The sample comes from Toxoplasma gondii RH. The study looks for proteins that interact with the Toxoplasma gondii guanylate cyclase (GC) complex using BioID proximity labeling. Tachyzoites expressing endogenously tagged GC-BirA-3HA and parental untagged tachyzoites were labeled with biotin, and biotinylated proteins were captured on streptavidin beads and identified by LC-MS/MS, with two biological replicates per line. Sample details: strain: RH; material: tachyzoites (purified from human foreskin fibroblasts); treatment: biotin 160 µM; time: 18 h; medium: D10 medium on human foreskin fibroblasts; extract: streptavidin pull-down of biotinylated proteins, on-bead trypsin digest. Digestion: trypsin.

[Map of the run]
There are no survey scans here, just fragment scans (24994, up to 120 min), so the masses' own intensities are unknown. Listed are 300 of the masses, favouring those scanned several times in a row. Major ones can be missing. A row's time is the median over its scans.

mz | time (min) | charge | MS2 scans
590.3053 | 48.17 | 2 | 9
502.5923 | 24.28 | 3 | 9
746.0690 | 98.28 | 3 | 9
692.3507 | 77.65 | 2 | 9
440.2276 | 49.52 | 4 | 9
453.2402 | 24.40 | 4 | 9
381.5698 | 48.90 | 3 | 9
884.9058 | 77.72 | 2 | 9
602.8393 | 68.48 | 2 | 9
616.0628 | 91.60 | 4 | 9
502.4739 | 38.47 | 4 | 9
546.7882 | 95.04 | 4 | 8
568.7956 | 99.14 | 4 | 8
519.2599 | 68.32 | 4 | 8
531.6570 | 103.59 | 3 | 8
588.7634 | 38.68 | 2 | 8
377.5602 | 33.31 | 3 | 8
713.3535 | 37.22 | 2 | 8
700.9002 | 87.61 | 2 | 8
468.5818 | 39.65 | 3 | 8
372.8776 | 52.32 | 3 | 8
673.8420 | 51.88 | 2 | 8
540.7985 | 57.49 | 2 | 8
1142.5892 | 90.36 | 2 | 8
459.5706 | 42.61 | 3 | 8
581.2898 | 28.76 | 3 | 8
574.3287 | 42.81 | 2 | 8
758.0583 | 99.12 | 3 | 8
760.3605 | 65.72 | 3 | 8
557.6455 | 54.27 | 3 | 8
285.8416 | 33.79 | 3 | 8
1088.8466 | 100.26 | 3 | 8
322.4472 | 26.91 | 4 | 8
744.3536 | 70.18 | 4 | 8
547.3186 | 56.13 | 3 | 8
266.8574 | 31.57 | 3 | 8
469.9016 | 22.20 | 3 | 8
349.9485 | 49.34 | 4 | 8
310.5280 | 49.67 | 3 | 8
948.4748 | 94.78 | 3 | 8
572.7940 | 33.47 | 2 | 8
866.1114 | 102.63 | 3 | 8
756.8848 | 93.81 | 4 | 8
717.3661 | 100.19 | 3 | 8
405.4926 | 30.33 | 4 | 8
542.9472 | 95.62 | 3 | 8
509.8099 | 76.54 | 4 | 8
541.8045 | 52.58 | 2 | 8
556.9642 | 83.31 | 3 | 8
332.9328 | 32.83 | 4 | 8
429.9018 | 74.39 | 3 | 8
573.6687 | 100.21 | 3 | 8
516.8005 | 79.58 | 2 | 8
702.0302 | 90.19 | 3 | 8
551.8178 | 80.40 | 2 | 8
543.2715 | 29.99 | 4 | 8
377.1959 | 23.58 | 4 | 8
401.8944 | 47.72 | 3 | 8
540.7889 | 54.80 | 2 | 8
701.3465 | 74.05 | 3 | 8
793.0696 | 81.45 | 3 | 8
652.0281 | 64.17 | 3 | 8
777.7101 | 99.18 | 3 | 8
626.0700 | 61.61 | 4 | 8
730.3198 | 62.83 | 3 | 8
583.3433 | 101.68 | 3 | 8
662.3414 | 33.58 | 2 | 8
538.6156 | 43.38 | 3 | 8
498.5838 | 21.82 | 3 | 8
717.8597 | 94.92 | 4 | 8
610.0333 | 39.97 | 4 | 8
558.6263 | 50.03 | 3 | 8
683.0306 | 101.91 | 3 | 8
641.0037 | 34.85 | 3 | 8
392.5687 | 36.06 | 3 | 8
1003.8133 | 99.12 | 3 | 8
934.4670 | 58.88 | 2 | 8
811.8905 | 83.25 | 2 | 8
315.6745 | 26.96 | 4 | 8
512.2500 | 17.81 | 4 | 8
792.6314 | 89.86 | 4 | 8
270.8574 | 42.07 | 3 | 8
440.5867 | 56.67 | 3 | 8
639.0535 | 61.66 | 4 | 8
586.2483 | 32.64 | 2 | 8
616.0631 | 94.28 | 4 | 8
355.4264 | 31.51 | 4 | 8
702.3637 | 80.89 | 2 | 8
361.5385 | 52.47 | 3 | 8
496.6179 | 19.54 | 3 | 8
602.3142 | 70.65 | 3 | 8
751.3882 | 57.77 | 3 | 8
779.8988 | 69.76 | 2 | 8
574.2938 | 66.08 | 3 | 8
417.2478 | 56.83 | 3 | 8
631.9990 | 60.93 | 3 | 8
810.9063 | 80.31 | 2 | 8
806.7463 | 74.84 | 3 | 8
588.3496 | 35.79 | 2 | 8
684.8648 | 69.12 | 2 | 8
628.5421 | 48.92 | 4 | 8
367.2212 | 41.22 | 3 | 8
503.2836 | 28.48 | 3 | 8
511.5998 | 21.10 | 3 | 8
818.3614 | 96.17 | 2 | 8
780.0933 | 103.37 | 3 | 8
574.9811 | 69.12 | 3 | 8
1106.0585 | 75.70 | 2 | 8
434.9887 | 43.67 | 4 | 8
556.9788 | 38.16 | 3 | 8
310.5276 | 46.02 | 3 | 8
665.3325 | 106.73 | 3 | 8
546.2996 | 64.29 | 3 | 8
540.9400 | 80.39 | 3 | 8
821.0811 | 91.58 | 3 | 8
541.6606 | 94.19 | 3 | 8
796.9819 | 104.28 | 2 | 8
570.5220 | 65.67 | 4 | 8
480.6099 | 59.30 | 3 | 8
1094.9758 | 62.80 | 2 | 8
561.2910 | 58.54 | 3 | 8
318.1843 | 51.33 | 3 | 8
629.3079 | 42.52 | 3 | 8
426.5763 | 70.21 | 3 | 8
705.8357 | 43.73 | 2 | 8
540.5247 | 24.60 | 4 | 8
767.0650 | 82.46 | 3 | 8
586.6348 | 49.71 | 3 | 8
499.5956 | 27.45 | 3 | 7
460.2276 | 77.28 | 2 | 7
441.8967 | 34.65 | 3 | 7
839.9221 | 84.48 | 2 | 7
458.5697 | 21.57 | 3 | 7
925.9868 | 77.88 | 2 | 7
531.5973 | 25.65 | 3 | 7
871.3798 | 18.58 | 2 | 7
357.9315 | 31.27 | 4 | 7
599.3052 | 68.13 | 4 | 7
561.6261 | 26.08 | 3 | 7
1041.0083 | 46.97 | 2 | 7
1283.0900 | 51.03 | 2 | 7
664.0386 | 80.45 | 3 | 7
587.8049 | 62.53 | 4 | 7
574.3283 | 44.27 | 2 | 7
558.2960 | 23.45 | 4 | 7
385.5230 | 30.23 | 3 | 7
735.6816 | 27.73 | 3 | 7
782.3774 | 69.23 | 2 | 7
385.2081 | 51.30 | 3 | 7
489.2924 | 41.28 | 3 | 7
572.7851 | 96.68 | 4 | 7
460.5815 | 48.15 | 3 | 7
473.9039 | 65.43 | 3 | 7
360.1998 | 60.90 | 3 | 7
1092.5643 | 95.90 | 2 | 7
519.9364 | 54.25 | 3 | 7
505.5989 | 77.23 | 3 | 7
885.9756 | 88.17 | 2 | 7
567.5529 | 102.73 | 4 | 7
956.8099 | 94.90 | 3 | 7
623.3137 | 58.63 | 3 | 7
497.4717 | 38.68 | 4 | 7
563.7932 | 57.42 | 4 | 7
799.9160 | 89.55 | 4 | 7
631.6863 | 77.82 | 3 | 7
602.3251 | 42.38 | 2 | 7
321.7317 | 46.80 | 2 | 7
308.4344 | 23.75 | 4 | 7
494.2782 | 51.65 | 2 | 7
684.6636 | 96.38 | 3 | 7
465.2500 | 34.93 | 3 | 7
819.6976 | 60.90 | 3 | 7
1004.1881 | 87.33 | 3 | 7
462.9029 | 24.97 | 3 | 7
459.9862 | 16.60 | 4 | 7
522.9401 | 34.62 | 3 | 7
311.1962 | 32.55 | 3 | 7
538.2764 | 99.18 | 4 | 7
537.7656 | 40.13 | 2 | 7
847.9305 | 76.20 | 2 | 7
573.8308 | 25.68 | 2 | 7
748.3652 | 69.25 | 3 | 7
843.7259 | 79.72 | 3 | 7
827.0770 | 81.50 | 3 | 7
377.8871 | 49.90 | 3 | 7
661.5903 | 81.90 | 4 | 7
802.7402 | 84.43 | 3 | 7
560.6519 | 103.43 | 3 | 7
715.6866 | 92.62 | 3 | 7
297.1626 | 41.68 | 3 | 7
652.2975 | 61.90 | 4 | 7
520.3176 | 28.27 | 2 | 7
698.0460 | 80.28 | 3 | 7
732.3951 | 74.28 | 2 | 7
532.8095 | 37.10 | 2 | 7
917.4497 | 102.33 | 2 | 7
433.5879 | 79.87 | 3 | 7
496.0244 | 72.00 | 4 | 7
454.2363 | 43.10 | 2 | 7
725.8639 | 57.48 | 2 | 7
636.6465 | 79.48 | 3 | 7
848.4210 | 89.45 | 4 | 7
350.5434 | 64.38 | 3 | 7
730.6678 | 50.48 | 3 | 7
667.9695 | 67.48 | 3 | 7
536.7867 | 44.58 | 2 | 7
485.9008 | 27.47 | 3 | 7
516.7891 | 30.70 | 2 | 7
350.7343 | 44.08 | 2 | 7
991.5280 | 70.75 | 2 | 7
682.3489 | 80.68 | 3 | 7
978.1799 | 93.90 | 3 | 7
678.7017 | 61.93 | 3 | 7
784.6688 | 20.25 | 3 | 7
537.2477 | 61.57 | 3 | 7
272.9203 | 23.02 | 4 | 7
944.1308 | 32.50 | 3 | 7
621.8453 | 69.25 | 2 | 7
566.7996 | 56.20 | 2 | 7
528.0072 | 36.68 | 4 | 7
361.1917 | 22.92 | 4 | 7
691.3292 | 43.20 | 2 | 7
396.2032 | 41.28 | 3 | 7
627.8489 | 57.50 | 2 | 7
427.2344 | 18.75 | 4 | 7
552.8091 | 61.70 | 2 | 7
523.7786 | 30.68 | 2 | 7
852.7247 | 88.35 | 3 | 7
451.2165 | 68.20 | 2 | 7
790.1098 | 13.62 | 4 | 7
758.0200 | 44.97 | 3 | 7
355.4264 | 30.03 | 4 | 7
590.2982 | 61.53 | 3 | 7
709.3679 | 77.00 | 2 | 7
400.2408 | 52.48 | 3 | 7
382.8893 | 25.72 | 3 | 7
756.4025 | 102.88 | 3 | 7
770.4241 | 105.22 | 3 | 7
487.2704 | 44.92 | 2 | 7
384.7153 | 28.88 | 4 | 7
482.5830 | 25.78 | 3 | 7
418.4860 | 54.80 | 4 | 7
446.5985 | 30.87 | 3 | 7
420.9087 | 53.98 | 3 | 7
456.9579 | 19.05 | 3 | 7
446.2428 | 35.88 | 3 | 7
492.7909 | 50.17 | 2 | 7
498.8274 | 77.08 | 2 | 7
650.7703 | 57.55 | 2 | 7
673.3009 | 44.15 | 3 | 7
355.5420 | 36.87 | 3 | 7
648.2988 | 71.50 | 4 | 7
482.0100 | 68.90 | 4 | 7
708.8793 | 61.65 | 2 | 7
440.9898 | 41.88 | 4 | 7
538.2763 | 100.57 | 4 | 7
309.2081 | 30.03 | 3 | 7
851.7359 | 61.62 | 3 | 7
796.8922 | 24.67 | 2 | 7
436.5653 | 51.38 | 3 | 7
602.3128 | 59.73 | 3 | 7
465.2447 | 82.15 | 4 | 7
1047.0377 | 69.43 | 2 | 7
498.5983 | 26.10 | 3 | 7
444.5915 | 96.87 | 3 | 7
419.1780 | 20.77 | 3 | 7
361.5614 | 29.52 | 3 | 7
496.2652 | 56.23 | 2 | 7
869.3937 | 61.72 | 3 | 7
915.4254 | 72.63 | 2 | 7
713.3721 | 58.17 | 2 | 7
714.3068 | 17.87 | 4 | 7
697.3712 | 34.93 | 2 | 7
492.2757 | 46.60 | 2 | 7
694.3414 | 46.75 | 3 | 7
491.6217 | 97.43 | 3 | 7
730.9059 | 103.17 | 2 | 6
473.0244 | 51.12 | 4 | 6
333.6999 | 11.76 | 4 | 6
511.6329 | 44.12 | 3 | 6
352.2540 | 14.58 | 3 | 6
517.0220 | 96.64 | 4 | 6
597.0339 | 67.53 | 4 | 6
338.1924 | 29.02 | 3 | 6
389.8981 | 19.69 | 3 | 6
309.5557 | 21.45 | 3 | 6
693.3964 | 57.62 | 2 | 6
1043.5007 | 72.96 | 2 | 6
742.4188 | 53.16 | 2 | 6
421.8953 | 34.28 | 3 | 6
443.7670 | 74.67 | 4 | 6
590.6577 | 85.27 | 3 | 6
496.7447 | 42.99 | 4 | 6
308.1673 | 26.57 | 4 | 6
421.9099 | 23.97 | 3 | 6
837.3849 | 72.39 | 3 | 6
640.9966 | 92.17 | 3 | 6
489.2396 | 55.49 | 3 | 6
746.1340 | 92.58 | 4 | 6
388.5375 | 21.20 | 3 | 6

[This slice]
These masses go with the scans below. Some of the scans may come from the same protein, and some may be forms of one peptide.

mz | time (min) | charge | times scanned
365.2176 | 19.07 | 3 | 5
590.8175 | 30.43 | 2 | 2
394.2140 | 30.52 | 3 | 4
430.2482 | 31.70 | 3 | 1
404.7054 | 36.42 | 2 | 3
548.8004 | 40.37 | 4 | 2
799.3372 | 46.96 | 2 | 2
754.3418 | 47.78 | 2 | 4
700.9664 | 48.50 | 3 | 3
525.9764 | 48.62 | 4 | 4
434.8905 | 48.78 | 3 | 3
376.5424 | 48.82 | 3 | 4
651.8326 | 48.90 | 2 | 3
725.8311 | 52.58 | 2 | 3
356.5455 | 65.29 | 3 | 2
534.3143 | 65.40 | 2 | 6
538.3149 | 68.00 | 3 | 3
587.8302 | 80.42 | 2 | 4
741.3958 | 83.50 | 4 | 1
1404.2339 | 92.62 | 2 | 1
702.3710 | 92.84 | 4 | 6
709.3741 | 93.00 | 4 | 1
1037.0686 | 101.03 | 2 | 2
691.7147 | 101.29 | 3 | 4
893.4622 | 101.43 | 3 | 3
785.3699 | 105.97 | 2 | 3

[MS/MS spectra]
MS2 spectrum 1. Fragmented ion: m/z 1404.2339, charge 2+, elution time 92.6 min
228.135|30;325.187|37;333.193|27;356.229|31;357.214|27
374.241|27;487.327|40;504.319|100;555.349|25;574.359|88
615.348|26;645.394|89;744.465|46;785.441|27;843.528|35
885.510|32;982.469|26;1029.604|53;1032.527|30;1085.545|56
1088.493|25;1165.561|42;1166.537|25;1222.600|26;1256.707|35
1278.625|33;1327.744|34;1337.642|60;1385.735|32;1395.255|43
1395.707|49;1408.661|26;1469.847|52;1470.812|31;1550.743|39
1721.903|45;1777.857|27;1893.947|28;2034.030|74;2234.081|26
Interpretation: KVDVLTEQGDHDAAANLGEVVASLQVK selected as M+1
Reliability: near certain, 99%
Runners-up: none close
Source protein: Putative U1 snRNP-associated protein Usp106 (BN1205_071760, B9PLM3)
Explained peaks: 228.14 is internal NL; 325.19 is b3-H2O; 356.23 is y3-H2O; 357.21 is y3-NH3; 374.24 is y3; 487.33 is y4; 555.35 is b5; 574.36 is y5; 645.39 is y6; 744.47 is y7; 785.44 is b7; 843.53 is y8; 982.47 is b19++; 1029.60 is y10; 1085.55 is b10; 1222.60 is b11; 1256.71 is y12; 1327.74 is y13; 1337.64 is b12; 1408.66 is b13; 1469.85 is y15; 1550.74 is b15; 1721.90 is y17; 1777.86 is b17; 1893.95 is y19; 2234.08 is y22-H2O

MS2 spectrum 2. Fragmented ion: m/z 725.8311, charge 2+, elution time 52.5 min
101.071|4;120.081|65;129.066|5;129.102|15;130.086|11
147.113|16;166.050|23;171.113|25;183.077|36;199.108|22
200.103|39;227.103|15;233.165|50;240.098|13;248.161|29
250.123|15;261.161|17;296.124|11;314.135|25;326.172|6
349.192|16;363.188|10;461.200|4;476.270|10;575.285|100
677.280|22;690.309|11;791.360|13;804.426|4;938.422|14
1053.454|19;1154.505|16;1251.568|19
Interpretation: AQPTDFTDPEVCK
Reliability: near certain, 99%
Runners-up: none close
Source protein: Putative U1 snRNP-associated protein Usp106 (BN1205_071760, B9PLM3)
Explained peaks: 101.07 is imm Q; 120.08 is imm F; 129.10 is y1-H2O; 130.09 is y1-NH3; 147.11 is y1; 171.11 is internal PT-CO; 183.08 is b2-NH3; 199.11 is internal PT; 200.10 is b2; 227.10 is internal PE; 250.12 is y2; 296.12 is internal PTD-H2O; 314.14 is internal PTD; 326.17 is internal PEV; 349.19 is y3; 575.29 is y5; 677.28 is internal PTDFTD; 690.31 is y6; 791.36 is y7; 938.42 is y8; 1053.45 is y9; 1154.51 is y10; 1251.57 is y11

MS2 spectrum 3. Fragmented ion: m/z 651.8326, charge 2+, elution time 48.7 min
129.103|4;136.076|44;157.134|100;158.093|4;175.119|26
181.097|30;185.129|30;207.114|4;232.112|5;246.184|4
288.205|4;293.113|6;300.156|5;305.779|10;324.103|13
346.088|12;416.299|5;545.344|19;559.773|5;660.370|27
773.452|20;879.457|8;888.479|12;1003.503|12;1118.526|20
Interpretation: ALDDDIDEKLR
Reliability: near certain, 99%
Runners-up: none close
Source protein: Putative U1 snRNP-associated protein Usp106 (BN1205_071760, B9PLM3)
Explained peaks: 157.13 is a2; 158.09 is y1-NH3; 175.12 is y1; 185.13 is b2; 288.21 is y2; 300.16 is b3; 346.09 is internal DDD; 416.30 is y3; 545.34 is y4; 559.77 is y9++; 660.37 is y5; 773.45 is y6; 888.48 is y7; 1003.50 is y8; 1118.53 is y9

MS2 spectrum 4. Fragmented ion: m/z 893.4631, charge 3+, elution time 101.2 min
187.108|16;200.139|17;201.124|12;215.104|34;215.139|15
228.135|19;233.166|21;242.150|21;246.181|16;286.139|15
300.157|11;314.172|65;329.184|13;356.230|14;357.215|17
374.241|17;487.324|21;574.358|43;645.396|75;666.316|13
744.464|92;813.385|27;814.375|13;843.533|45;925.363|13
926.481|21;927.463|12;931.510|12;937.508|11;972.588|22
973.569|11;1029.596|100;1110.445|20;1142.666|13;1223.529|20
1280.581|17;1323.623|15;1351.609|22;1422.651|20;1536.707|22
Interpretation: VDVLTEQGDHDAAANLGEVVASLQVK
Reliability: near certain, 99%
Runners-up: none close
Source protein: Putative U1 snRNP-associated protein Usp106 (BN1205_071760, B9PLM3)
Explained peaks: 187.11 is a2; 200.14 is internal NL-CO; 201.12 is internal SL; 215.10 is b2; 215.14 is internal LT; 228.14 is internal NL; 242.15 is internal LQ; 246.18 is y2; 286.14 is internal GEV; 300.16 is internal LGE; 314.17 is b3; 329.18 is internal SLQ; 356.23 is y3-H2O; 357.22 is y3-NH3; 374.24 is y3; 487.32 is y4; 574.36 is y5; 645.40 is y6; 744.46 is y7; 843.53 is y8; 1029.60 is y10; 1280.58 is b12; 1323.62 is a13; 1351.61 is b13; 1422.65 is b14; 1536.71 is b15

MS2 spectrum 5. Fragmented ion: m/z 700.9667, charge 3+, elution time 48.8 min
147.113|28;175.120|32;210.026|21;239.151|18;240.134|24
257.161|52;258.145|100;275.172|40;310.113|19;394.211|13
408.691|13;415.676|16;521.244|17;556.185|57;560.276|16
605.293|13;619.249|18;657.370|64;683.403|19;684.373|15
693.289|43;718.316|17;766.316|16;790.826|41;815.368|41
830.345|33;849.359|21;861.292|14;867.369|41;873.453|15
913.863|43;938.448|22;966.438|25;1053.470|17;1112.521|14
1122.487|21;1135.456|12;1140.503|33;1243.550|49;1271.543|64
Interpretation: MSERDFTVSSMHGDMDQK
Reliability: near certain, 99%
Runners-up: none close
Source protein: RNA helicase (BN1205_001330, A0A0F7VFL4)
Explained peaks: 147.11 is y1; 257.16 is y2-H2O; 258.15 is y2-NH3; 275.17 is y2; 310.11 is internal HGD; 415.68 is y7++; 521.24 is y4; 619.25 is b5; 693.29 is y6; 766.32 is b6; 790.83 is b14++; 830.35 is y7; 849.36 is b7-H2O; 867.37 is b7; 913.86 is b16++; 938.45 is a8; 966.44 is b8; 1053.47 is b9; 1122.49 is b10-H2O; 1135.46 is y10; 1140.50 is b10; 1243.55 is a11; 1271.54 is b11

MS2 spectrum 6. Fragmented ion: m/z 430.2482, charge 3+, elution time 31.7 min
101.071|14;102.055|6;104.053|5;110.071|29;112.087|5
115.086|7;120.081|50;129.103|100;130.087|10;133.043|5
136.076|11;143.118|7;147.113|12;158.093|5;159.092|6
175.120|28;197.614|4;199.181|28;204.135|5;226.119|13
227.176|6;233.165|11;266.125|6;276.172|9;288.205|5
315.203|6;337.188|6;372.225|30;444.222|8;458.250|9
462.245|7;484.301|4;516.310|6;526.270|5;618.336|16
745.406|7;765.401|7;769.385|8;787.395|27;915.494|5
Interpretation: LLFKGAEGTPQK
Reliability: very likely, 90%
Runners-up: none close
Source protein: Putative U1 snRNP-associated protein Usp106 (BN1205_071760, B9PLM3)
Explained peaks: 101.07 is imm Q; 102.06 is imm E; 120.08 is imm F; 129.10 is y1-H2O; 130.09 is y1-NH3; 147.11 is y1; 199.18 is a2; 227.18 is b2; 372.23 is y3; 458.25 is y9++; 769.39 is y8-H2O; 787.40 is y8; 915.49 is y9

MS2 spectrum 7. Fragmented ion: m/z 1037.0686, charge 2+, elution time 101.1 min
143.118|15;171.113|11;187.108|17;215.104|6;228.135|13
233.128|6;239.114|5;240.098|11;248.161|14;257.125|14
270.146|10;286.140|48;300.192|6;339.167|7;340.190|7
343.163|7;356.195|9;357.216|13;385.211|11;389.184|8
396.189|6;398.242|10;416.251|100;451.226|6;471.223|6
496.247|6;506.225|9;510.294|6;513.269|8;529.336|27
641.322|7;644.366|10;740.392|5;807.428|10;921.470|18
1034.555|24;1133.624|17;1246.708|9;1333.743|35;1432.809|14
Interpretation: GIDVQQVSLVINYDLPATK
Reliability: near certain, 99%
Runners-up: none close
Source protein: RNA helicase (BN1205_001330, A0A0F7VFL4)
Explained peaks: 143.12 is a2; 171.11 is b2; 187.11 is internal VS; 215.10 is internal DV; 228.14 is internal VQ; 248.16 is y2; 257.13 is internal QQ; 270.15 is internal PAT; 286.14 is b3; 300.19 is internal VSL; 343.16 is internal DVQ; 356.20 is internal VQQ; 357.22 is a4; 385.21 is b4; 398.24 is y4-H2O; 416.25 is y4; 471.22 is internal DVQQ; 506.23 is internal INYD; 513.27 is b5; 529.34 is y5; 641.32 is b6; 644.37 is y6; 740.39 is b7; 807.43 is y7; 921.47 is y8; 1034.56 is y9; 1133.62 is y10; 1246.71 is y11; 1333.74 is y12; 1432.81 is y13

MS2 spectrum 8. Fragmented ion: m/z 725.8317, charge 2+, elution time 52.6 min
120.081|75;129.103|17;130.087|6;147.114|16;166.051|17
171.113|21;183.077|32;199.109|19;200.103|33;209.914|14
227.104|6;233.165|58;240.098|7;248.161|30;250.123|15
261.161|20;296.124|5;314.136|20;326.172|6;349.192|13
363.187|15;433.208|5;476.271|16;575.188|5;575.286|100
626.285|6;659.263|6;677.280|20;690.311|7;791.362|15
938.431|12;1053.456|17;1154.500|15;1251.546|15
The same precursor as scan 2 and at about the same time. The peaks in common include scan 2's y3, y5, y6, y7, y8, y9, y10 and y11.
Interpretation: AQPTDFTDPEVCK
Reliability: near certain, 99%
Runners-up: none close
Source protein: Putative U1 snRNP-associated protein Usp106 (BN1205_071760, B9PLM3)
Explained peaks: 120.08 is imm F; 129.10 is y1-H2O; 130.09 is y1-NH3; 147.11 is y1; 171.11 is internal PT-CO; 183.08 is b2-NH3; 199.11 is internal PT; 200.10 is b2; 227.10 is internal PE; 250.12 is y2; 296.12 is internal PTD-H2O; 314.14 is internal PTD; 326.17 is internal PEV; 349.19 is y3; 575.29 is y5; 626.29 is y11++; 677.28 is internal PTDFTD; 690.31 is y6; 791.36 is y7; 938.43 is y8; 1053.46 is y9; 1154.50 is y10; 1251.55 is y11

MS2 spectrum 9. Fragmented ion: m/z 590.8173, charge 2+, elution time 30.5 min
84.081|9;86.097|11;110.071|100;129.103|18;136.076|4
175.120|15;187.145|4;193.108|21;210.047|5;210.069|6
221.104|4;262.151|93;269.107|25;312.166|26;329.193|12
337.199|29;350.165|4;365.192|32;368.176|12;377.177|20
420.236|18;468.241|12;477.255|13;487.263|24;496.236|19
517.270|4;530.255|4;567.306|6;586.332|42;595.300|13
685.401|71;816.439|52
Interpretation: AGVHMVVGTPGR
Reliability: near certain, 99%
Runners-up: none close
Source protein: RNA helicase (BN1205_001330, A0A0F7VFL4)
Explained peaks: 110.07 is imm H; 175.12 is y1; 269.11 is internal HM; 312.17 is y3-NH3; 329.19 is y3; 337.20 is a4; 365.19 is b4; 368.18 is internal VHM; 468.24 is a5; 477.26 is y9++; 487.26 is y5; 496.24 is b5; 567.31 is a6; 586.33 is y6; 595.30 is b6; 685.40 is y7; 816.44 is y8

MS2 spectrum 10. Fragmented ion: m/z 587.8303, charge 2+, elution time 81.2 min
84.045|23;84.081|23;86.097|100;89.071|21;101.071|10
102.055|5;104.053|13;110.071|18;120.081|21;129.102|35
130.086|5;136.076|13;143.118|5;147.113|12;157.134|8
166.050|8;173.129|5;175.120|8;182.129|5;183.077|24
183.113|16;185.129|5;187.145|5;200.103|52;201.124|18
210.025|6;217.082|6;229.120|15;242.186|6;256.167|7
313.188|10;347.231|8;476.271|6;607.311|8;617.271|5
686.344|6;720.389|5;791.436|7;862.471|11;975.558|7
Interpretation: AQLAALMESIK
Reliability: near certain, 99%
Runners-up: none close
Source protein: Putative U1 snRNP-associated protein Usp106 (BN1205_071760, B9PLM3)
Explained peaks: 84.05 is imm E-H2O; 84.08 is imm K-NH3; 86.10 is imm L/I; 101.07 is imm Q; 102.06 is imm E; 104.05 is imm M; 129.10 is y1-H2O; 130.09 is y1-NH3; 147.11 is y1; 157.13 is internal LA-CO; 173.13 is internal SI-CO; 183.08 is b2-NH3; 183.11 is internal SI-H2O; 185.13 is internal LA; 200.10 is b2; 201.12 is internal SI; 217.08 is internal ES; 242.19 is y2-H2O; 256.17 is internal LAA; 313.19 is b3; 347.23 is y3; 476.27 is y4; 607.31 is y5; 720.39 is y6; 791.44 is y7; 862.47 is y8; 975.56 is y9

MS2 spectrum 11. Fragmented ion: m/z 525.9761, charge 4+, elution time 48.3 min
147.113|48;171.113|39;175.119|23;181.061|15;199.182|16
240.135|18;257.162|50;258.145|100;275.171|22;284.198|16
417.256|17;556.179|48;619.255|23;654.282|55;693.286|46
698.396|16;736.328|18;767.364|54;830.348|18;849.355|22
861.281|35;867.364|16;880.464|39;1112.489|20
Same neutral mass as scan 5, in a different charge state and at about the same time. Recurring here: scan 5's b5, b7, y1, y2, y6 and y7.
Interpretation: MSERDFTVSSMHGDMDQK
Reliability: very likely, 90%
Runners-up: none close
Source protein: RNA helicase (BN1205_001330, A0A0F7VFL4)
Explained peaks: 147.11 is y1; 257.16 is y2-H2O; 258.15 is y2-NH3; 275.17 is y2; 619.26 is b5; 693.29 is y6; 830.35 is y7; 849.36 is b7-H2O; 867.36 is b7

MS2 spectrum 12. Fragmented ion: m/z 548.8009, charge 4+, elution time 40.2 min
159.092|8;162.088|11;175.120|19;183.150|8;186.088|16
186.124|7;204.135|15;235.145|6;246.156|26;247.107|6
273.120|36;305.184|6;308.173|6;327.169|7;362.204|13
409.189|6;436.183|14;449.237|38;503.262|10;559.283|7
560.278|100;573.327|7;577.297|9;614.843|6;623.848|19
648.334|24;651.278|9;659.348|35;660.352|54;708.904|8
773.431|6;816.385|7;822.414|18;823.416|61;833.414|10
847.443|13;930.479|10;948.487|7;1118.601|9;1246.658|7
Interpretation: GIKPILDRHDTIGQAQSGTGK
Reliability: near certain, 99%
Runners-up: none close
Source protein: RNA helicase (BN1205_001330, A0A0F7VFL4)
Explained peaks: 186.12 is y2-H2O; 204.14 is y2; 273.12 is internal QSG; 305.18 is y3; 362.20 is y4; 449.24 is y5; 559.28 is y6-H2O; 573.33 is b10++; 577.30 is y6; 614.84 is b11-H2O++; 623.85 is b11++; 648.33 is y7; 708.90 is b13++; 816.39 is y9-NH3; 833.41 is y9

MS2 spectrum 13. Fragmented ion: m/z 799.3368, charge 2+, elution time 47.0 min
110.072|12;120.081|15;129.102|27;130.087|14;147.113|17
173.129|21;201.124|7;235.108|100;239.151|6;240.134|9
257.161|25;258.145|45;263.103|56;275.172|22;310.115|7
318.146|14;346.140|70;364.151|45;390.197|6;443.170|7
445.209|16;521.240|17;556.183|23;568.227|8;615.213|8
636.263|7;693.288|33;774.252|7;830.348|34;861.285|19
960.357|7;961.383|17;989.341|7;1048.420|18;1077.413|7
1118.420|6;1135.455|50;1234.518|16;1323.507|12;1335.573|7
Relative to scan 11, the neutral mass is about 503.22 Da lighter. Shared peaks include that scan's y1, y2, y6 and y7. Shifted by that mass: scan 11's b7 to 364.15 (b3 here).
Interpretation: DFTVSSMHGDMDQK
Reliability: near certain, 98%
Runners-up: none close
Source protein: RNA helicase (BN1205_001330, A0A0F7VFL4)
Explained peaks: 110.07 is imm H; 120.08 is imm F; 129.10 is y1-H2O; 130.09 is y1-NH3; 147.11 is y1; 173.13 is internal TV-CO; 201.12 is internal TV; 235.11 is a2; 257.16 is y2-H2O; 258.15 is y2-NH3; 263.10 is b2; 275.17 is y2; 310.12 is internal HGD; 346.14 is b3-H2O; 364.15 is b3; 390.20 is y3; 443.17 is internal SSMH; 445.21 is b4-H2O; 521.24 is y4; 568.23 is y10++; 636.26 is y5; 693.29 is y6; 830.35 is y7; 961.38 is y8; 1048.42 is y9; 1118.42 is y10-NH3; 1135.46 is y10; 1234.52 is y11; 1323.51 is b12; 1335.57 is y12

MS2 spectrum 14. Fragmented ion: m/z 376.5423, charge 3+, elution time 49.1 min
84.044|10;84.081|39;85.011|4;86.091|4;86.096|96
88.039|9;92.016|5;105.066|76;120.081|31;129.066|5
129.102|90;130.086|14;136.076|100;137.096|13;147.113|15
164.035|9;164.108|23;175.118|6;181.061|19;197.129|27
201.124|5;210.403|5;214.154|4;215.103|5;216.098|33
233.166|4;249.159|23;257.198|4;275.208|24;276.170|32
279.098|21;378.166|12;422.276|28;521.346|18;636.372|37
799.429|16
Interpretation: SQIYDVFKK
Reliability: near certain, 99%
Runners-up: none close
Source protein: RNA helicase (BN1205_001330, A0A0F7VFL4)
Explained peaks: 84.04 is imm Q-NH3; 84.08 is imm K-NH3; 86.10 is imm L/I; 88.04 is imm D; 120.08 is imm F; 129.10 is y1-H2O; 130.09 is y1-NH3; 136.08 is imm Y; 147.11 is y1; 215.10 is internal DV; 216.10 is b2; 257.20 is y2-H2O; 275.21 is y2; 276.17 is internal FK; 279.10 is internal YD; 378.17 is internal YDV; 422.28 is y3; 521.35 is y4; 636.37 is y5; 799.43 is y6

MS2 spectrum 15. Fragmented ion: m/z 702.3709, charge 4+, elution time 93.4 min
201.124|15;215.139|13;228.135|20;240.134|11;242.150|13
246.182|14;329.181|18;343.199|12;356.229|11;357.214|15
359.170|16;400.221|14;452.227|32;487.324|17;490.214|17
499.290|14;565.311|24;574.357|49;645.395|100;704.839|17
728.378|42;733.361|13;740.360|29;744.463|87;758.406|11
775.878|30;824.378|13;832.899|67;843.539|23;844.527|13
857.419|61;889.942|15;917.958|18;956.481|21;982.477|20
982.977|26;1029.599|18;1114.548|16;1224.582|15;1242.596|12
Compared with scan 4, the neutral mass is about 128.09 Da heavier. The peaks in common include scan 4's y2, y4, y5, y6, y7, y8 and y10. Shifted by that mass: scan 4's b2 to 343.20 (b3 here).
Interpretation: KVDVLTEQGDHDAAANLGEVVASLQVK
Reliability: near certain, 99%
Runners-up: none close
Source protein: Putative U1 snRNP-associated protein Usp106 (BN1205_071760, B9PLM3)
Explained peaks: 201.12 is internal SL; 215.14 is internal LT; 228.14 is internal NL; 242.15 is internal LQ; 246.18 is y2; 329.18 is internal SLQ; 343.20 is b3; 356.23 is y3-H2O; 357.21 is y3-NH3; 400.22 is internal ASLQ; 487.32 is y4; 574.36 is y5; 645.40 is y6; 704.84 is b13++; 740.36 is b14++; 744.46 is y7; 775.88 is b15++; 824.38 is b16-NH3++; 832.90 is b16++; 843.54 is y8; 917.96 is b18++; 982.48 is b19++; 982.98 is b19++ iso1; 1029.60 is y10

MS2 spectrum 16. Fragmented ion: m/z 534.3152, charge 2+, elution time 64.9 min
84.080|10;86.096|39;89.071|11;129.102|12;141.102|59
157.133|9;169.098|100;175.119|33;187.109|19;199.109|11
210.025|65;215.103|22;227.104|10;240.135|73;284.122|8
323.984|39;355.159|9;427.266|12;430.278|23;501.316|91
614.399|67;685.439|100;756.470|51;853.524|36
Interpretation: VDPAAIAAIAR
Reliability: near certain, 99%
Runners-up: none close
Source protein: Putative U1 snRNP-associated protein Usp106 (BN1205_071760, B9PLM3)
Explained peaks: 86.10 is imm L/I; 141.10 is internal PA-CO; 169.10 is internal PA; 175.12 is y1; 187.11 is a2; 215.10 is b2; 240.14 is internal PAA; 284.12 is internal DPA; 355.16 is internal DPAA; 427.27 is y9++; 430.28 is y4; 501.32 is y5; 614.40 is y6; 685.44 is y7; 756.47 is y8; 853.52 is y9

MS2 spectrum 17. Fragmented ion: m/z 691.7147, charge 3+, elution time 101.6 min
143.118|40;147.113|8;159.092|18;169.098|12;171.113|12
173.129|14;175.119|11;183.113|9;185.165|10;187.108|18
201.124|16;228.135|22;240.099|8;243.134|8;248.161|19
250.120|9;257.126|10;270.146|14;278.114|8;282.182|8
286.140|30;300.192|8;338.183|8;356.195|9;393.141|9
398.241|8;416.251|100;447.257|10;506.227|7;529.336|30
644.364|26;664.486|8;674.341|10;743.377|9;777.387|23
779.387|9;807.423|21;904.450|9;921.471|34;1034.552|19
The same neutral mass as scan 7, in a different charge state. The peaks in common include that scan's b3, y2, y4, y5, y6, y7, y8 and y9.
Interpretation: GIDVQQVSLVINYDLPATK
Reliability: near certain, 99%
Runners-up: none close
Source protein: RNA helicase (BN1205_001330, A0A0F7VFL4)
Explained peaks: 143.12 is a2; 147.11 is y1; 169.10 is internal PA; 171.11 is b2; 173.13 is internal SL-CO; 183.11 is internal SL-H2O; 187.11 is internal VS; 201.12 is internal SL; 228.14 is internal VQ; 248.16 is y2; 250.12 is internal NY-CO; 257.13 is internal QQ; 270.15 is internal PAT; 278.11 is internal NY; 282.18 is internal LPA; 286.14 is b3; 300.19 is internal VSL; 356.20 is internal VQQ; 393.14 is internal NYD; 398.24 is y4-H2O; 416.25 is y4; 506.23 is internal INYD; 529.34 is y5; 644.36 is y6; 807.42 is y7; 904.45 is y8-NH3; 921.47 is y8; 1034.55 is y9

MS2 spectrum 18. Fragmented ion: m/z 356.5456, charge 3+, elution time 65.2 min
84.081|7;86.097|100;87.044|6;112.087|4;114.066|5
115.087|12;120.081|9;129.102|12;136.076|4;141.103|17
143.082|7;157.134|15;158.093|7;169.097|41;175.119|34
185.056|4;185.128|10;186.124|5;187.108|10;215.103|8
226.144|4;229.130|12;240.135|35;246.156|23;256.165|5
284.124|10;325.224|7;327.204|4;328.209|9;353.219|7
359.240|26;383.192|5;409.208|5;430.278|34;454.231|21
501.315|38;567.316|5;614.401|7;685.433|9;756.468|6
Same neutral mass as scan 16, at another charge and at about the same time. The peaks in common include that scan's b2, y1, y4, y5, y6, y7 and y8.
Interpretation: VDPAAIAAIAR
Reliability: near certain, 99%
Runners-up: none close
Source protein: Putative U1 snRNP-associated protein Usp106 (BN1205_071760, B9PLM3)
Explained peaks: 86.10 is imm L/I; 112.09 is imm R-NH3; 115.09 is internal AA-CO; 141.10 is internal PA-CO; 143.08 is internal AA; 157.13 is internal AI-CO; 158.09 is y1-NH3; 169.10 is internal PA; 175.12 is y1; 185.13 is internal AI; 187.11 is a2; 215.10 is b2; 229.13 is y2-NH3; 240.14 is internal PAA; 246.16 is y2; 256.17 is internal AAI; 284.12 is internal DPA; 327.20 is internal AAIA; 353.22 is internal PAAI; 359.24 is y3; 383.19 is b4; 430.28 is y4; 454.23 is b5; 501.32 is y5; 567.32 is b6; 614.40 is y6; 685.43 is y7; 756.47 is y8

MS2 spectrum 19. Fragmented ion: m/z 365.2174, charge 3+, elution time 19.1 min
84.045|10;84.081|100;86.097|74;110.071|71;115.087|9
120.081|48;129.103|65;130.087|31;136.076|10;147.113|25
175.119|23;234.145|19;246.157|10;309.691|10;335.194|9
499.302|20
Interpretation: RKVDFLTSK
Reliability: near certain, 99%
Runners-up: none close
Source protein: RNA helicase (BN1205_001330, A0A0F7VFL4)
Explained peaks: 84.08 is imm K-NH3; 86.10 is imm L/I; 120.08 is imm F; 129.10 is y1-H2O; 130.09 is y1-NH3; 147.11 is y1; 234.15 is y2; 335.19 is y3; 499.30 is b4

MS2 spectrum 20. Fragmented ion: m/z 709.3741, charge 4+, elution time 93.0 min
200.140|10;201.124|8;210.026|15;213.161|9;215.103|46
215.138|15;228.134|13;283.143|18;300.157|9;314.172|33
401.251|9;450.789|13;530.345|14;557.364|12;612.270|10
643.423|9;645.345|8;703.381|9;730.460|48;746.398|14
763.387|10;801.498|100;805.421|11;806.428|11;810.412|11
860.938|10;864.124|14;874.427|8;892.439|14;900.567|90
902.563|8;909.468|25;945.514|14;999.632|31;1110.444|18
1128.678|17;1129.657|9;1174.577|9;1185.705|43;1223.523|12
Relative to scan 4, this peptide measures about 156.10 Da heavier. Shared peaks include scan 4's b2 and b3. Shifted by that mass: scan 4's y3 to 530.35 (y4 here), y4 to 643.42 (y5 here), y5 to 730.46 (y6 here), y6 to 801.50 (y7 here), y7 to 900.57 (y8 here).
Interpretation: VDVLTEQGDHDAAANLGEVVASLQVKR
Reliability: very likely, 90%
Runners-up: none close
Source protein: Putative U1 snRNP-associated protein Usp106 (BN1205_071760, B9PLM3)
Explained peaks: 200.14 is internal NL-CO; 201.12 is internal SL; 213.16 is internal VL; 215.10 is b2; 215.14 is internal LT; 228.13 is internal NL; 300.16 is internal LGE; 314.17 is b3; 401.25 is y7++; 450.79 is y8++; 530.35 is y4; 643.42 is y5; 730.46 is y6; 801.50 is y7; 900.57 is y8; 999.63 is y9; 1128.68 is y10; 1185.71 is y11

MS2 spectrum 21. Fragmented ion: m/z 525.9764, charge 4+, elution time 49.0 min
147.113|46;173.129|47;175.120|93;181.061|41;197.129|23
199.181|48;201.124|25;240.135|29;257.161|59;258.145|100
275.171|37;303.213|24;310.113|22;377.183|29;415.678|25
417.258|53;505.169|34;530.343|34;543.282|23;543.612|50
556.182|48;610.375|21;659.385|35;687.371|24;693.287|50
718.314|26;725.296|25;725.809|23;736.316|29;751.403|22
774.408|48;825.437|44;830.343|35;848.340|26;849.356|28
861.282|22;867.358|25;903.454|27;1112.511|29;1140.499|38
The same precursor as scan 11. Recurring here: that scan's b7, y1, y2, y6 and y7.
Interpretation: MSERDFTVSSMHGDMDQK
Reliability: very likely, 90%
Runners-up: none close
Source protein: RNA helicase (BN1205_001330, A0A0F7VFL4)
Explained peaks: 147.11 is y1; 257.16 is y2-H2O; 258.15 is y2-NH3; 275.17 is y2; 310.11 is internal HGD; 415.68 is y7++; 693.29 is y6; 830.34 is y7; 849.36 is b7-H2O; 867.36 is b7; 1112.51 is a10; 1140.50 is b10

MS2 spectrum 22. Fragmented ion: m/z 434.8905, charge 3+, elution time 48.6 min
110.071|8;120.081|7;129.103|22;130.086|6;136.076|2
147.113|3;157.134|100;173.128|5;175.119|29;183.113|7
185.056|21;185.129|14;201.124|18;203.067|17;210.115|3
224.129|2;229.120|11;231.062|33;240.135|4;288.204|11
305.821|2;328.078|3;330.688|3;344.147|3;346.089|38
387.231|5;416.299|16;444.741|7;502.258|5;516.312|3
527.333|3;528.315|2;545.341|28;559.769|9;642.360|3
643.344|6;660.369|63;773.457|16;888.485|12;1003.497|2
Same neutral mass as scan 3, in a different charge state and at about the same time. Recurring here: scan 3's y1, y2, y3, y4, y5, y6, y7 and y9++.
Interpretation: ALDDDIDEKLR
Reliability: near certain, 99%
Runners-up: none close
Source protein: Putative U1 snRNP-associated protein Usp106 (BN1205_071760, B9PLM3)
Explained peaks: 157.13 is a2; 175.12 is y1; 185.13 is b2; 201.12 is internal LD-CO; 203.07 is internal DD-CO; 229.12 is internal LD; 231.06 is internal DD; 288.20 is y2; 330.69 is y5++; 344.15 is internal LDD; 346.09 is internal DDD; 387.23 is y6++; 416.30 is y3; 444.74 is y7++; 502.26 is y8++; 527.33 is y4-H2O; 528.32 is y4-NH3; 545.34 is y4; 559.77 is y9++; 642.36 is y5-H2O; 643.34 is y5-NH3; 660.37 is y5; 773.46 is y6; 888.49 is y7

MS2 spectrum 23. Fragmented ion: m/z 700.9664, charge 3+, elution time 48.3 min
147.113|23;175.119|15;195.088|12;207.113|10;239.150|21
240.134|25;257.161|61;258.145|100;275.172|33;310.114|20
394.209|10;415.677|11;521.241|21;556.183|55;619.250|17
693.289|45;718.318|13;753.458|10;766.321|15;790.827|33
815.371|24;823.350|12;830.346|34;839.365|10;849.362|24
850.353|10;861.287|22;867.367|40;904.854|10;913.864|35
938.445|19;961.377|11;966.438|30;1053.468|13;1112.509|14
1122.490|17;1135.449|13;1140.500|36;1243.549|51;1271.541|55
The same neutral mass as scan 21, at another charge. The peaks in common include scan 21's b7, b10, y1, y2, y6, y7 and y7++.
Interpretation: MSERDFTVSSMHGDMDQK
Reliability: near certain, 99%
Runners-up: none close
Source protein: RNA helicase (BN1205_001330, A0A0F7VFL4)
Explained peaks: 147.11 is y1; 195.09 is internal HG; 257.16 is y2-H2O; 258.15 is y2-NH3; 275.17 is y2; 310.11 is internal HGD; 415.68 is y7++; 521.24 is y4; 619.25 is b5; 693.29 is y6; 766.32 is b6; 790.83 is b14++; 830.35 is y7; 849.36 is b7-H2O; 867.37 is b7; 904.85 is b16-H2O++; 913.86 is b16++; 938.45 is a8; 961.38 is y8; 966.44 is b8; 1053.47 is b9; 1112.51 is a10; 1122.49 is b10-H2O; 1135.45 is y10; 1140.50 is b10; 1243.55 is a11; 1271.54 is b11

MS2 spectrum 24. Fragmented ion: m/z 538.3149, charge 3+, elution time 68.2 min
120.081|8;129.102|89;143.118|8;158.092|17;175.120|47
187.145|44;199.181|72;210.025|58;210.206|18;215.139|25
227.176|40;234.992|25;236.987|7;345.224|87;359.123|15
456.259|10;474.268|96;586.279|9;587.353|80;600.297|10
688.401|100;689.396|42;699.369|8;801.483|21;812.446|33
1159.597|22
Interpretation: ILVKNDELTLEGIR
Reliability: near certain, 99%
Runners-up: none close
Source protein: RNA helicase (BN1205_001330, A0A0F7VFL4)
Explained peaks: 158.09 is y1-NH3; 175.12 is y1; 187.15 is internal LT-CO; 199.18 is a2; 215.14 is internal LT; 227.18 is b2; 345.22 is y3; 359.12 is internal NDE; 456.26 is y4-H2O; 474.27 is y4; 587.35 is y5; 688.40 is y6; 801.48 is y7; 812.45 is b7; 1159.60 is y10

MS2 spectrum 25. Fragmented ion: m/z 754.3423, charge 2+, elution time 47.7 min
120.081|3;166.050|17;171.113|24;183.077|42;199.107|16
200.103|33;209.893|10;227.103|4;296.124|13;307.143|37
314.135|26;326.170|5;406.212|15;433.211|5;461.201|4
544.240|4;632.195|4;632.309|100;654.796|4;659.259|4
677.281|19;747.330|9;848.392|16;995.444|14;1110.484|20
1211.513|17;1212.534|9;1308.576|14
Against scan 8, the neutral mass is about 57.02 Da heavier. Recurring here: that scan's b2. Shifted by that mass: scan 8's y2 to 307.14, y3 to 406.21, y5 to 632.31, y6 to 747.33, y7 to 848.39.
Interpretation: AQPTDFTDPEVC(+57.02)K
Reliability: near certain, 99%
Runners-up: none close
Source protein: Putative U1 snRNP-associated protein Usp106 (BN1205_071760, B9PLM3)
Explained peaks: 120.08 is imm F; 171.11 is internal PT-CO; 183.08 is b2-NH3; 199.11 is internal PT; 200.10 is b2; 227.10 is internal PE; 296.12 is internal PTD-H2O; 307.14 is y2; 314.14 is internal PTD; 326.17 is internal PEV; 406.21 is y3; 461.20 is internal PTDF; 632.31 is y5; 654.80 is y11++; 677.28 is internal PTDFTD; 747.33 is y6; 848.39 is y7; 995.44 is y8; 1110.48 is y9; 1211.51 is y10; 1308.58 is y11

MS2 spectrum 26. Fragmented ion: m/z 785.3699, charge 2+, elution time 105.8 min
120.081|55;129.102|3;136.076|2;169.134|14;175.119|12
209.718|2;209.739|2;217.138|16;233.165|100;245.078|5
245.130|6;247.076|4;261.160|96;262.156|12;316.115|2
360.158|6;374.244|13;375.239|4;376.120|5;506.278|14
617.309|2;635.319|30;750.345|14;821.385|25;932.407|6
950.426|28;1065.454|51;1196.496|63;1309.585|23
Interpretation: LFIMDEADEMLSR
Reliability: near certain, 99%
Runners-up: none close
Source protein: RNA helicase (BN1205_001330, A0A0F7VFL4)
Explained peaks: 120.08 is imm F; 175.12 is y1; 217.14 is internal IM-CO; 233.17 is a2; 245.08 is internal DE; 245.13 is internal IM; 247.08 is internal MD; 261.16 is b2; 316.12 is internal DEA; 360.16 is internal IMD; 374.24 is b3; 375.24 is y3; 376.12 is internal MDE; 506.28 is y4; 617.31 is y5-H2O; 635.32 is y5; 750.35 is y6; 821.39 is y7; 932.41 is y8-H2O; 950.43 is y8; 1065.45 is y9; 1196.50 is y10; 1309.59 is y11

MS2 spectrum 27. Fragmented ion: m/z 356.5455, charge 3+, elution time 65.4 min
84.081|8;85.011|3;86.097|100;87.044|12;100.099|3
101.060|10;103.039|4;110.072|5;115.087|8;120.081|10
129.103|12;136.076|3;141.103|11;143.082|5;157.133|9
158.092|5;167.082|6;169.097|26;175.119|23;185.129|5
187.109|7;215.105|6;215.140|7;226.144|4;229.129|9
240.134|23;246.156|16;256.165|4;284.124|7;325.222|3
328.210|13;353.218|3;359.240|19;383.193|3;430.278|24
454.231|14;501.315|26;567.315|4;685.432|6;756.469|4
The same precursor as scan 18 and at about the same time. Recurring here: that scan's b6, y1, y2, y3, y4, y5, y7 and y8.
Interpretation: VDPAAIAAIAR
Reliability: near certain, 99%
Runners-up: none close
Source protein: Putative U1 snRNP-associated protein Usp106 (BN1205_071760, B9PLM3)
Explained peaks: 86.10 is imm L/I; 115.09 is internal AA-CO; 141.10 is internal PA-CO; 143.08 is internal AA; 157.13 is internal AI-CO; 158.09 is y1-NH3; 169.10 is internal PA; 175.12 is y1; 185.13 is internal AI; 187.11 is a2; 215.11 is b2; 229.13 is y2-NH3; 240.13 is internal PAA; 246.16 is y2; 256.17 is internal AAI; 284.12 is internal DPA; 353.22 is internal PAAI; 359.24 is y3; 383.19 is b4; 430.28 is y4; 454.23 is b5; 501.32 is y5; 567.32 is b6; 685.43 is y7; 756.47 is y8

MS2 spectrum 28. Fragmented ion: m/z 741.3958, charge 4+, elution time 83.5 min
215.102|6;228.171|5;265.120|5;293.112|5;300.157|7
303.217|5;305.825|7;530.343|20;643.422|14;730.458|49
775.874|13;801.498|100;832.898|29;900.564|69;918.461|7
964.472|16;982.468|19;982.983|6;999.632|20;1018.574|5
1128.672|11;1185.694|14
Relative to scan 20, this peptide measures about 128.09 Da heavier. Recurring here: that scan's y4, y5, y6, y7, y8, y9, y10 and y11.
Interpretation: KVDVLTEQGDHDAAANLGEVVASLQVKR
Reliability: very likely, 90%
Runners-up: none close
Source protein: Putative U1 snRNP-associated protein Usp106 (BN1205_071760, B9PLM3)
Explained peaks: 215.10 is internal VD; 228.17 is b2; 300.16 is internal LGE; 303.22 is y2; 530.34 is y4; 643.42 is y5; 730.46 is y6; 775.87 is b15++; 801.50 is y7; 832.90 is b16++; 900.56 is y8; 982.47 is b19++; 999.63 is y9; 1128.67 is y10; 1185.69 is y11

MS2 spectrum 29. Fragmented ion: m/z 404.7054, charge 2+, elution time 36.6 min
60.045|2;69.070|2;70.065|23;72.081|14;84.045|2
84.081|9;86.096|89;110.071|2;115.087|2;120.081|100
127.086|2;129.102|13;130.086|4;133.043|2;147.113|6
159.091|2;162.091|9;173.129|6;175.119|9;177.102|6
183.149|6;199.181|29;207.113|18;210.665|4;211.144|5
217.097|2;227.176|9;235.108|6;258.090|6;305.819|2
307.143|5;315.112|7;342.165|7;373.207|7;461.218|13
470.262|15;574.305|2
Interpretation: FSLGPC(+57.02)K
Reliability: near certain, 98%
Runners-up: none close
Source protein: Putative U1 snRNP-associated protein Usp106 (BN1205_071760, B9PLM3)
Explained peaks: 60.05 is imm S; 70.07 is imm P; 84.08 is imm K-NH3; 86.10 is imm L/I; 120.08 is imm F; 129.10 is y1-H2O; 130.09 is y1-NH3; 133.04 is imm C(cam); 147.11 is y1; 207.11 is a2; 217.10 is b2-H2O; 235.11 is b2; 258.09 is internal PC(+57.02); 307.14 is y2; 315.11 is internal GPC(+57.02); 461.22 is y4; 574.31 is y5

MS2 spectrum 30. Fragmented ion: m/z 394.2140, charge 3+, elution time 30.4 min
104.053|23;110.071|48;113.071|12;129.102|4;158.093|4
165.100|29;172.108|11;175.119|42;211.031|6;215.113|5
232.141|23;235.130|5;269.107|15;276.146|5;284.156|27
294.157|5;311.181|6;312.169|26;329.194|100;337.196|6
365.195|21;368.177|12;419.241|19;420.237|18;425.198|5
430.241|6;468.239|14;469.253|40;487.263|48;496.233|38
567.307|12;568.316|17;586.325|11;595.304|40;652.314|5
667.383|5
Same neutral mass as scan 9, at another charge and at about the same time. Shared peaks include that scan's b4, b5, b6, y1, y3, y5 and y6.
Interpretation: AGVHMVVGTPGR
Reliability: near certain, 99%
Runners-up: none close
Source protein: RNA helicase (BN1205_001330, A0A0F7VFL4)
Explained peaks: 104.05 is imm M; 110.07 is imm H; 158.09 is y1-NH3; 165.10 is y3++; 175.12 is y1; 215.11 is y2-NH3; 232.14 is y2; 235.13 is y5-H2O++; 269.11 is internal HM; 294.16 is internal GVH; 311.18 is y3-H2O; 312.17 is y3-NH3; 329.19 is y3; 337.20 is a4; 365.20 is b4; 368.18 is internal VHM; 425.20 is internal GVHM; 430.24 is y4; 468.24 is a5; 469.25 is y5-H2O; 487.26 is y5; 496.23 is b5; 567.31 is a6; 568.32 is y6-H2O; 586.33 is y6; 595.30 is b6; 667.38 is y7-H2O

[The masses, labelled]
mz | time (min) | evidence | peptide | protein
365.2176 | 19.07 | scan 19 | RKVDFLTSK | RNA helicase (A0A0F7VFL4)
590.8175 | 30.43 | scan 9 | AGVHMVVGTPGR | RNA helicase (A0A0F7VFL4)
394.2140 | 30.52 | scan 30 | AGVHMVVGTPGR | RNA helicase (A0A0F7VFL4)
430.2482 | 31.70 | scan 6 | LLFKGAEGTPQK | Putative U1 snRNP-associated protein Usp106 (B9PLM3)
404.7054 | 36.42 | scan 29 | FSLGPC(+57.02)K | Putative U1 snRNP-associated protein Usp106 (B9PLM3)
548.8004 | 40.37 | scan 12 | GIKPILDRHDTIGQAQSGTGK | RNA helicase (A0A0F7VFL4)
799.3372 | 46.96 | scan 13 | DFTVSSMHGDMDQK | RNA helicase (A0A0F7VFL4)
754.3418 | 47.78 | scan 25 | AQPTDFTDPEVC(+57.02)K | Putative U1 snRNP-associated protein Usp106 (B9PLM3)
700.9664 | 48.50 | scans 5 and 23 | MSERDFTVSSMHGDMDQK | RNA helicase (A0A0F7VFL4)
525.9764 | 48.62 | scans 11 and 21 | MSERDFTVSSMHGDMDQK | RNA helicase (A0A0F7VFL4)
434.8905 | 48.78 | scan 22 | ALDDDIDEKLR | Putative U1 snRNP-associated protein Usp106 (B9PLM3)
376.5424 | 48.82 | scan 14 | SQIYDVFKK | RNA helicase (A0A0F7VFL4)
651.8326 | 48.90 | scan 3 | ALDDDIDEKLR | Putative U1 snRNP-associated protein Usp106 (B9PLM3)
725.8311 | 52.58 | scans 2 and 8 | AQPTDFTDPEVCK | Putative U1 snRNP-associated protein Usp106 (B9PLM3)
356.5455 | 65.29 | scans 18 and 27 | VDPAAIAAIAR | Putative U1 snRNP-associated protein Usp106 (B9PLM3)
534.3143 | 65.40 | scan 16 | VDPAAIAAIAR | Putative U1 snRNP-associated protein Usp106 (B9PLM3)
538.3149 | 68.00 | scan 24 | ILVKNDELTLEGIR | RNA helicase (A0A0F7VFL4)
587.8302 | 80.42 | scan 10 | AQLAALMESIK | Putative U1 snRNP-associated protein Usp106 (B9PLM3)
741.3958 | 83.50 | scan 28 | KVDVLTEQGDHDAAANLGEVVASLQVKR | Putative U1 snRNP-associated protein Usp106 (B9PLM3)
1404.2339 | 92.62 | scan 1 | KVDVLTEQGDHDAAANLGEVVASLQVK selected as M+1 | Putative U1 snRNP-associated protein Usp106 (B9PLM3)
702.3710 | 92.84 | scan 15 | KVDVLTEQGDHDAAANLGEVVASLQVK | Putative U1 snRNP-associated protein Usp106 (B9PLM3)
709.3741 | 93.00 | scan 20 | VDVLTEQGDHDAAANLGEVVASLQVKR | Putative U1 snRNP-associated protein Usp106 (B9PLM3)
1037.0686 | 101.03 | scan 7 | GIDVQQVSLVINYDLPATK | RNA helicase (A0A0F7VFL4)
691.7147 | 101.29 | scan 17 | GIDVQQVSLVINYDLPATK | RNA helicase (A0A0F7VFL4)
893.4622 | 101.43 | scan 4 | VDVLTEQGDHDAAANLGEVVASLQVK | Putative U1 snRNP-associated protein Usp106 (B9PLM3)
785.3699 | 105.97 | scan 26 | LFIMDEADEMLSR | RNA helicase (A0A0F7VFL4)

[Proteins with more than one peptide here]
- Scans 1, 2, 3, 4, 6, 8, 10, 15, 16, 18, 20, 22, 25, 27, 28 and 29: 10 peptides of Putative U1 snRNP-associated protein Usp106 (BN1205_071760, B9PLM3). These scans cover residues 6-29, 55-61, 130-168, 171-182 and 267-277 of its 394 residues.
- Scans 5, 7, 9, 11, 12, 13, 14, 17, 19, 21, 23, 24, 26 and 30: 9 peptides of RNA helicase (BN1205_001330, A0A0F7VFL4). These scans cover residues 69-89, 156-167, 184-196, 200-208, 240-253, 289-315 and 341-359 of its 412 residues.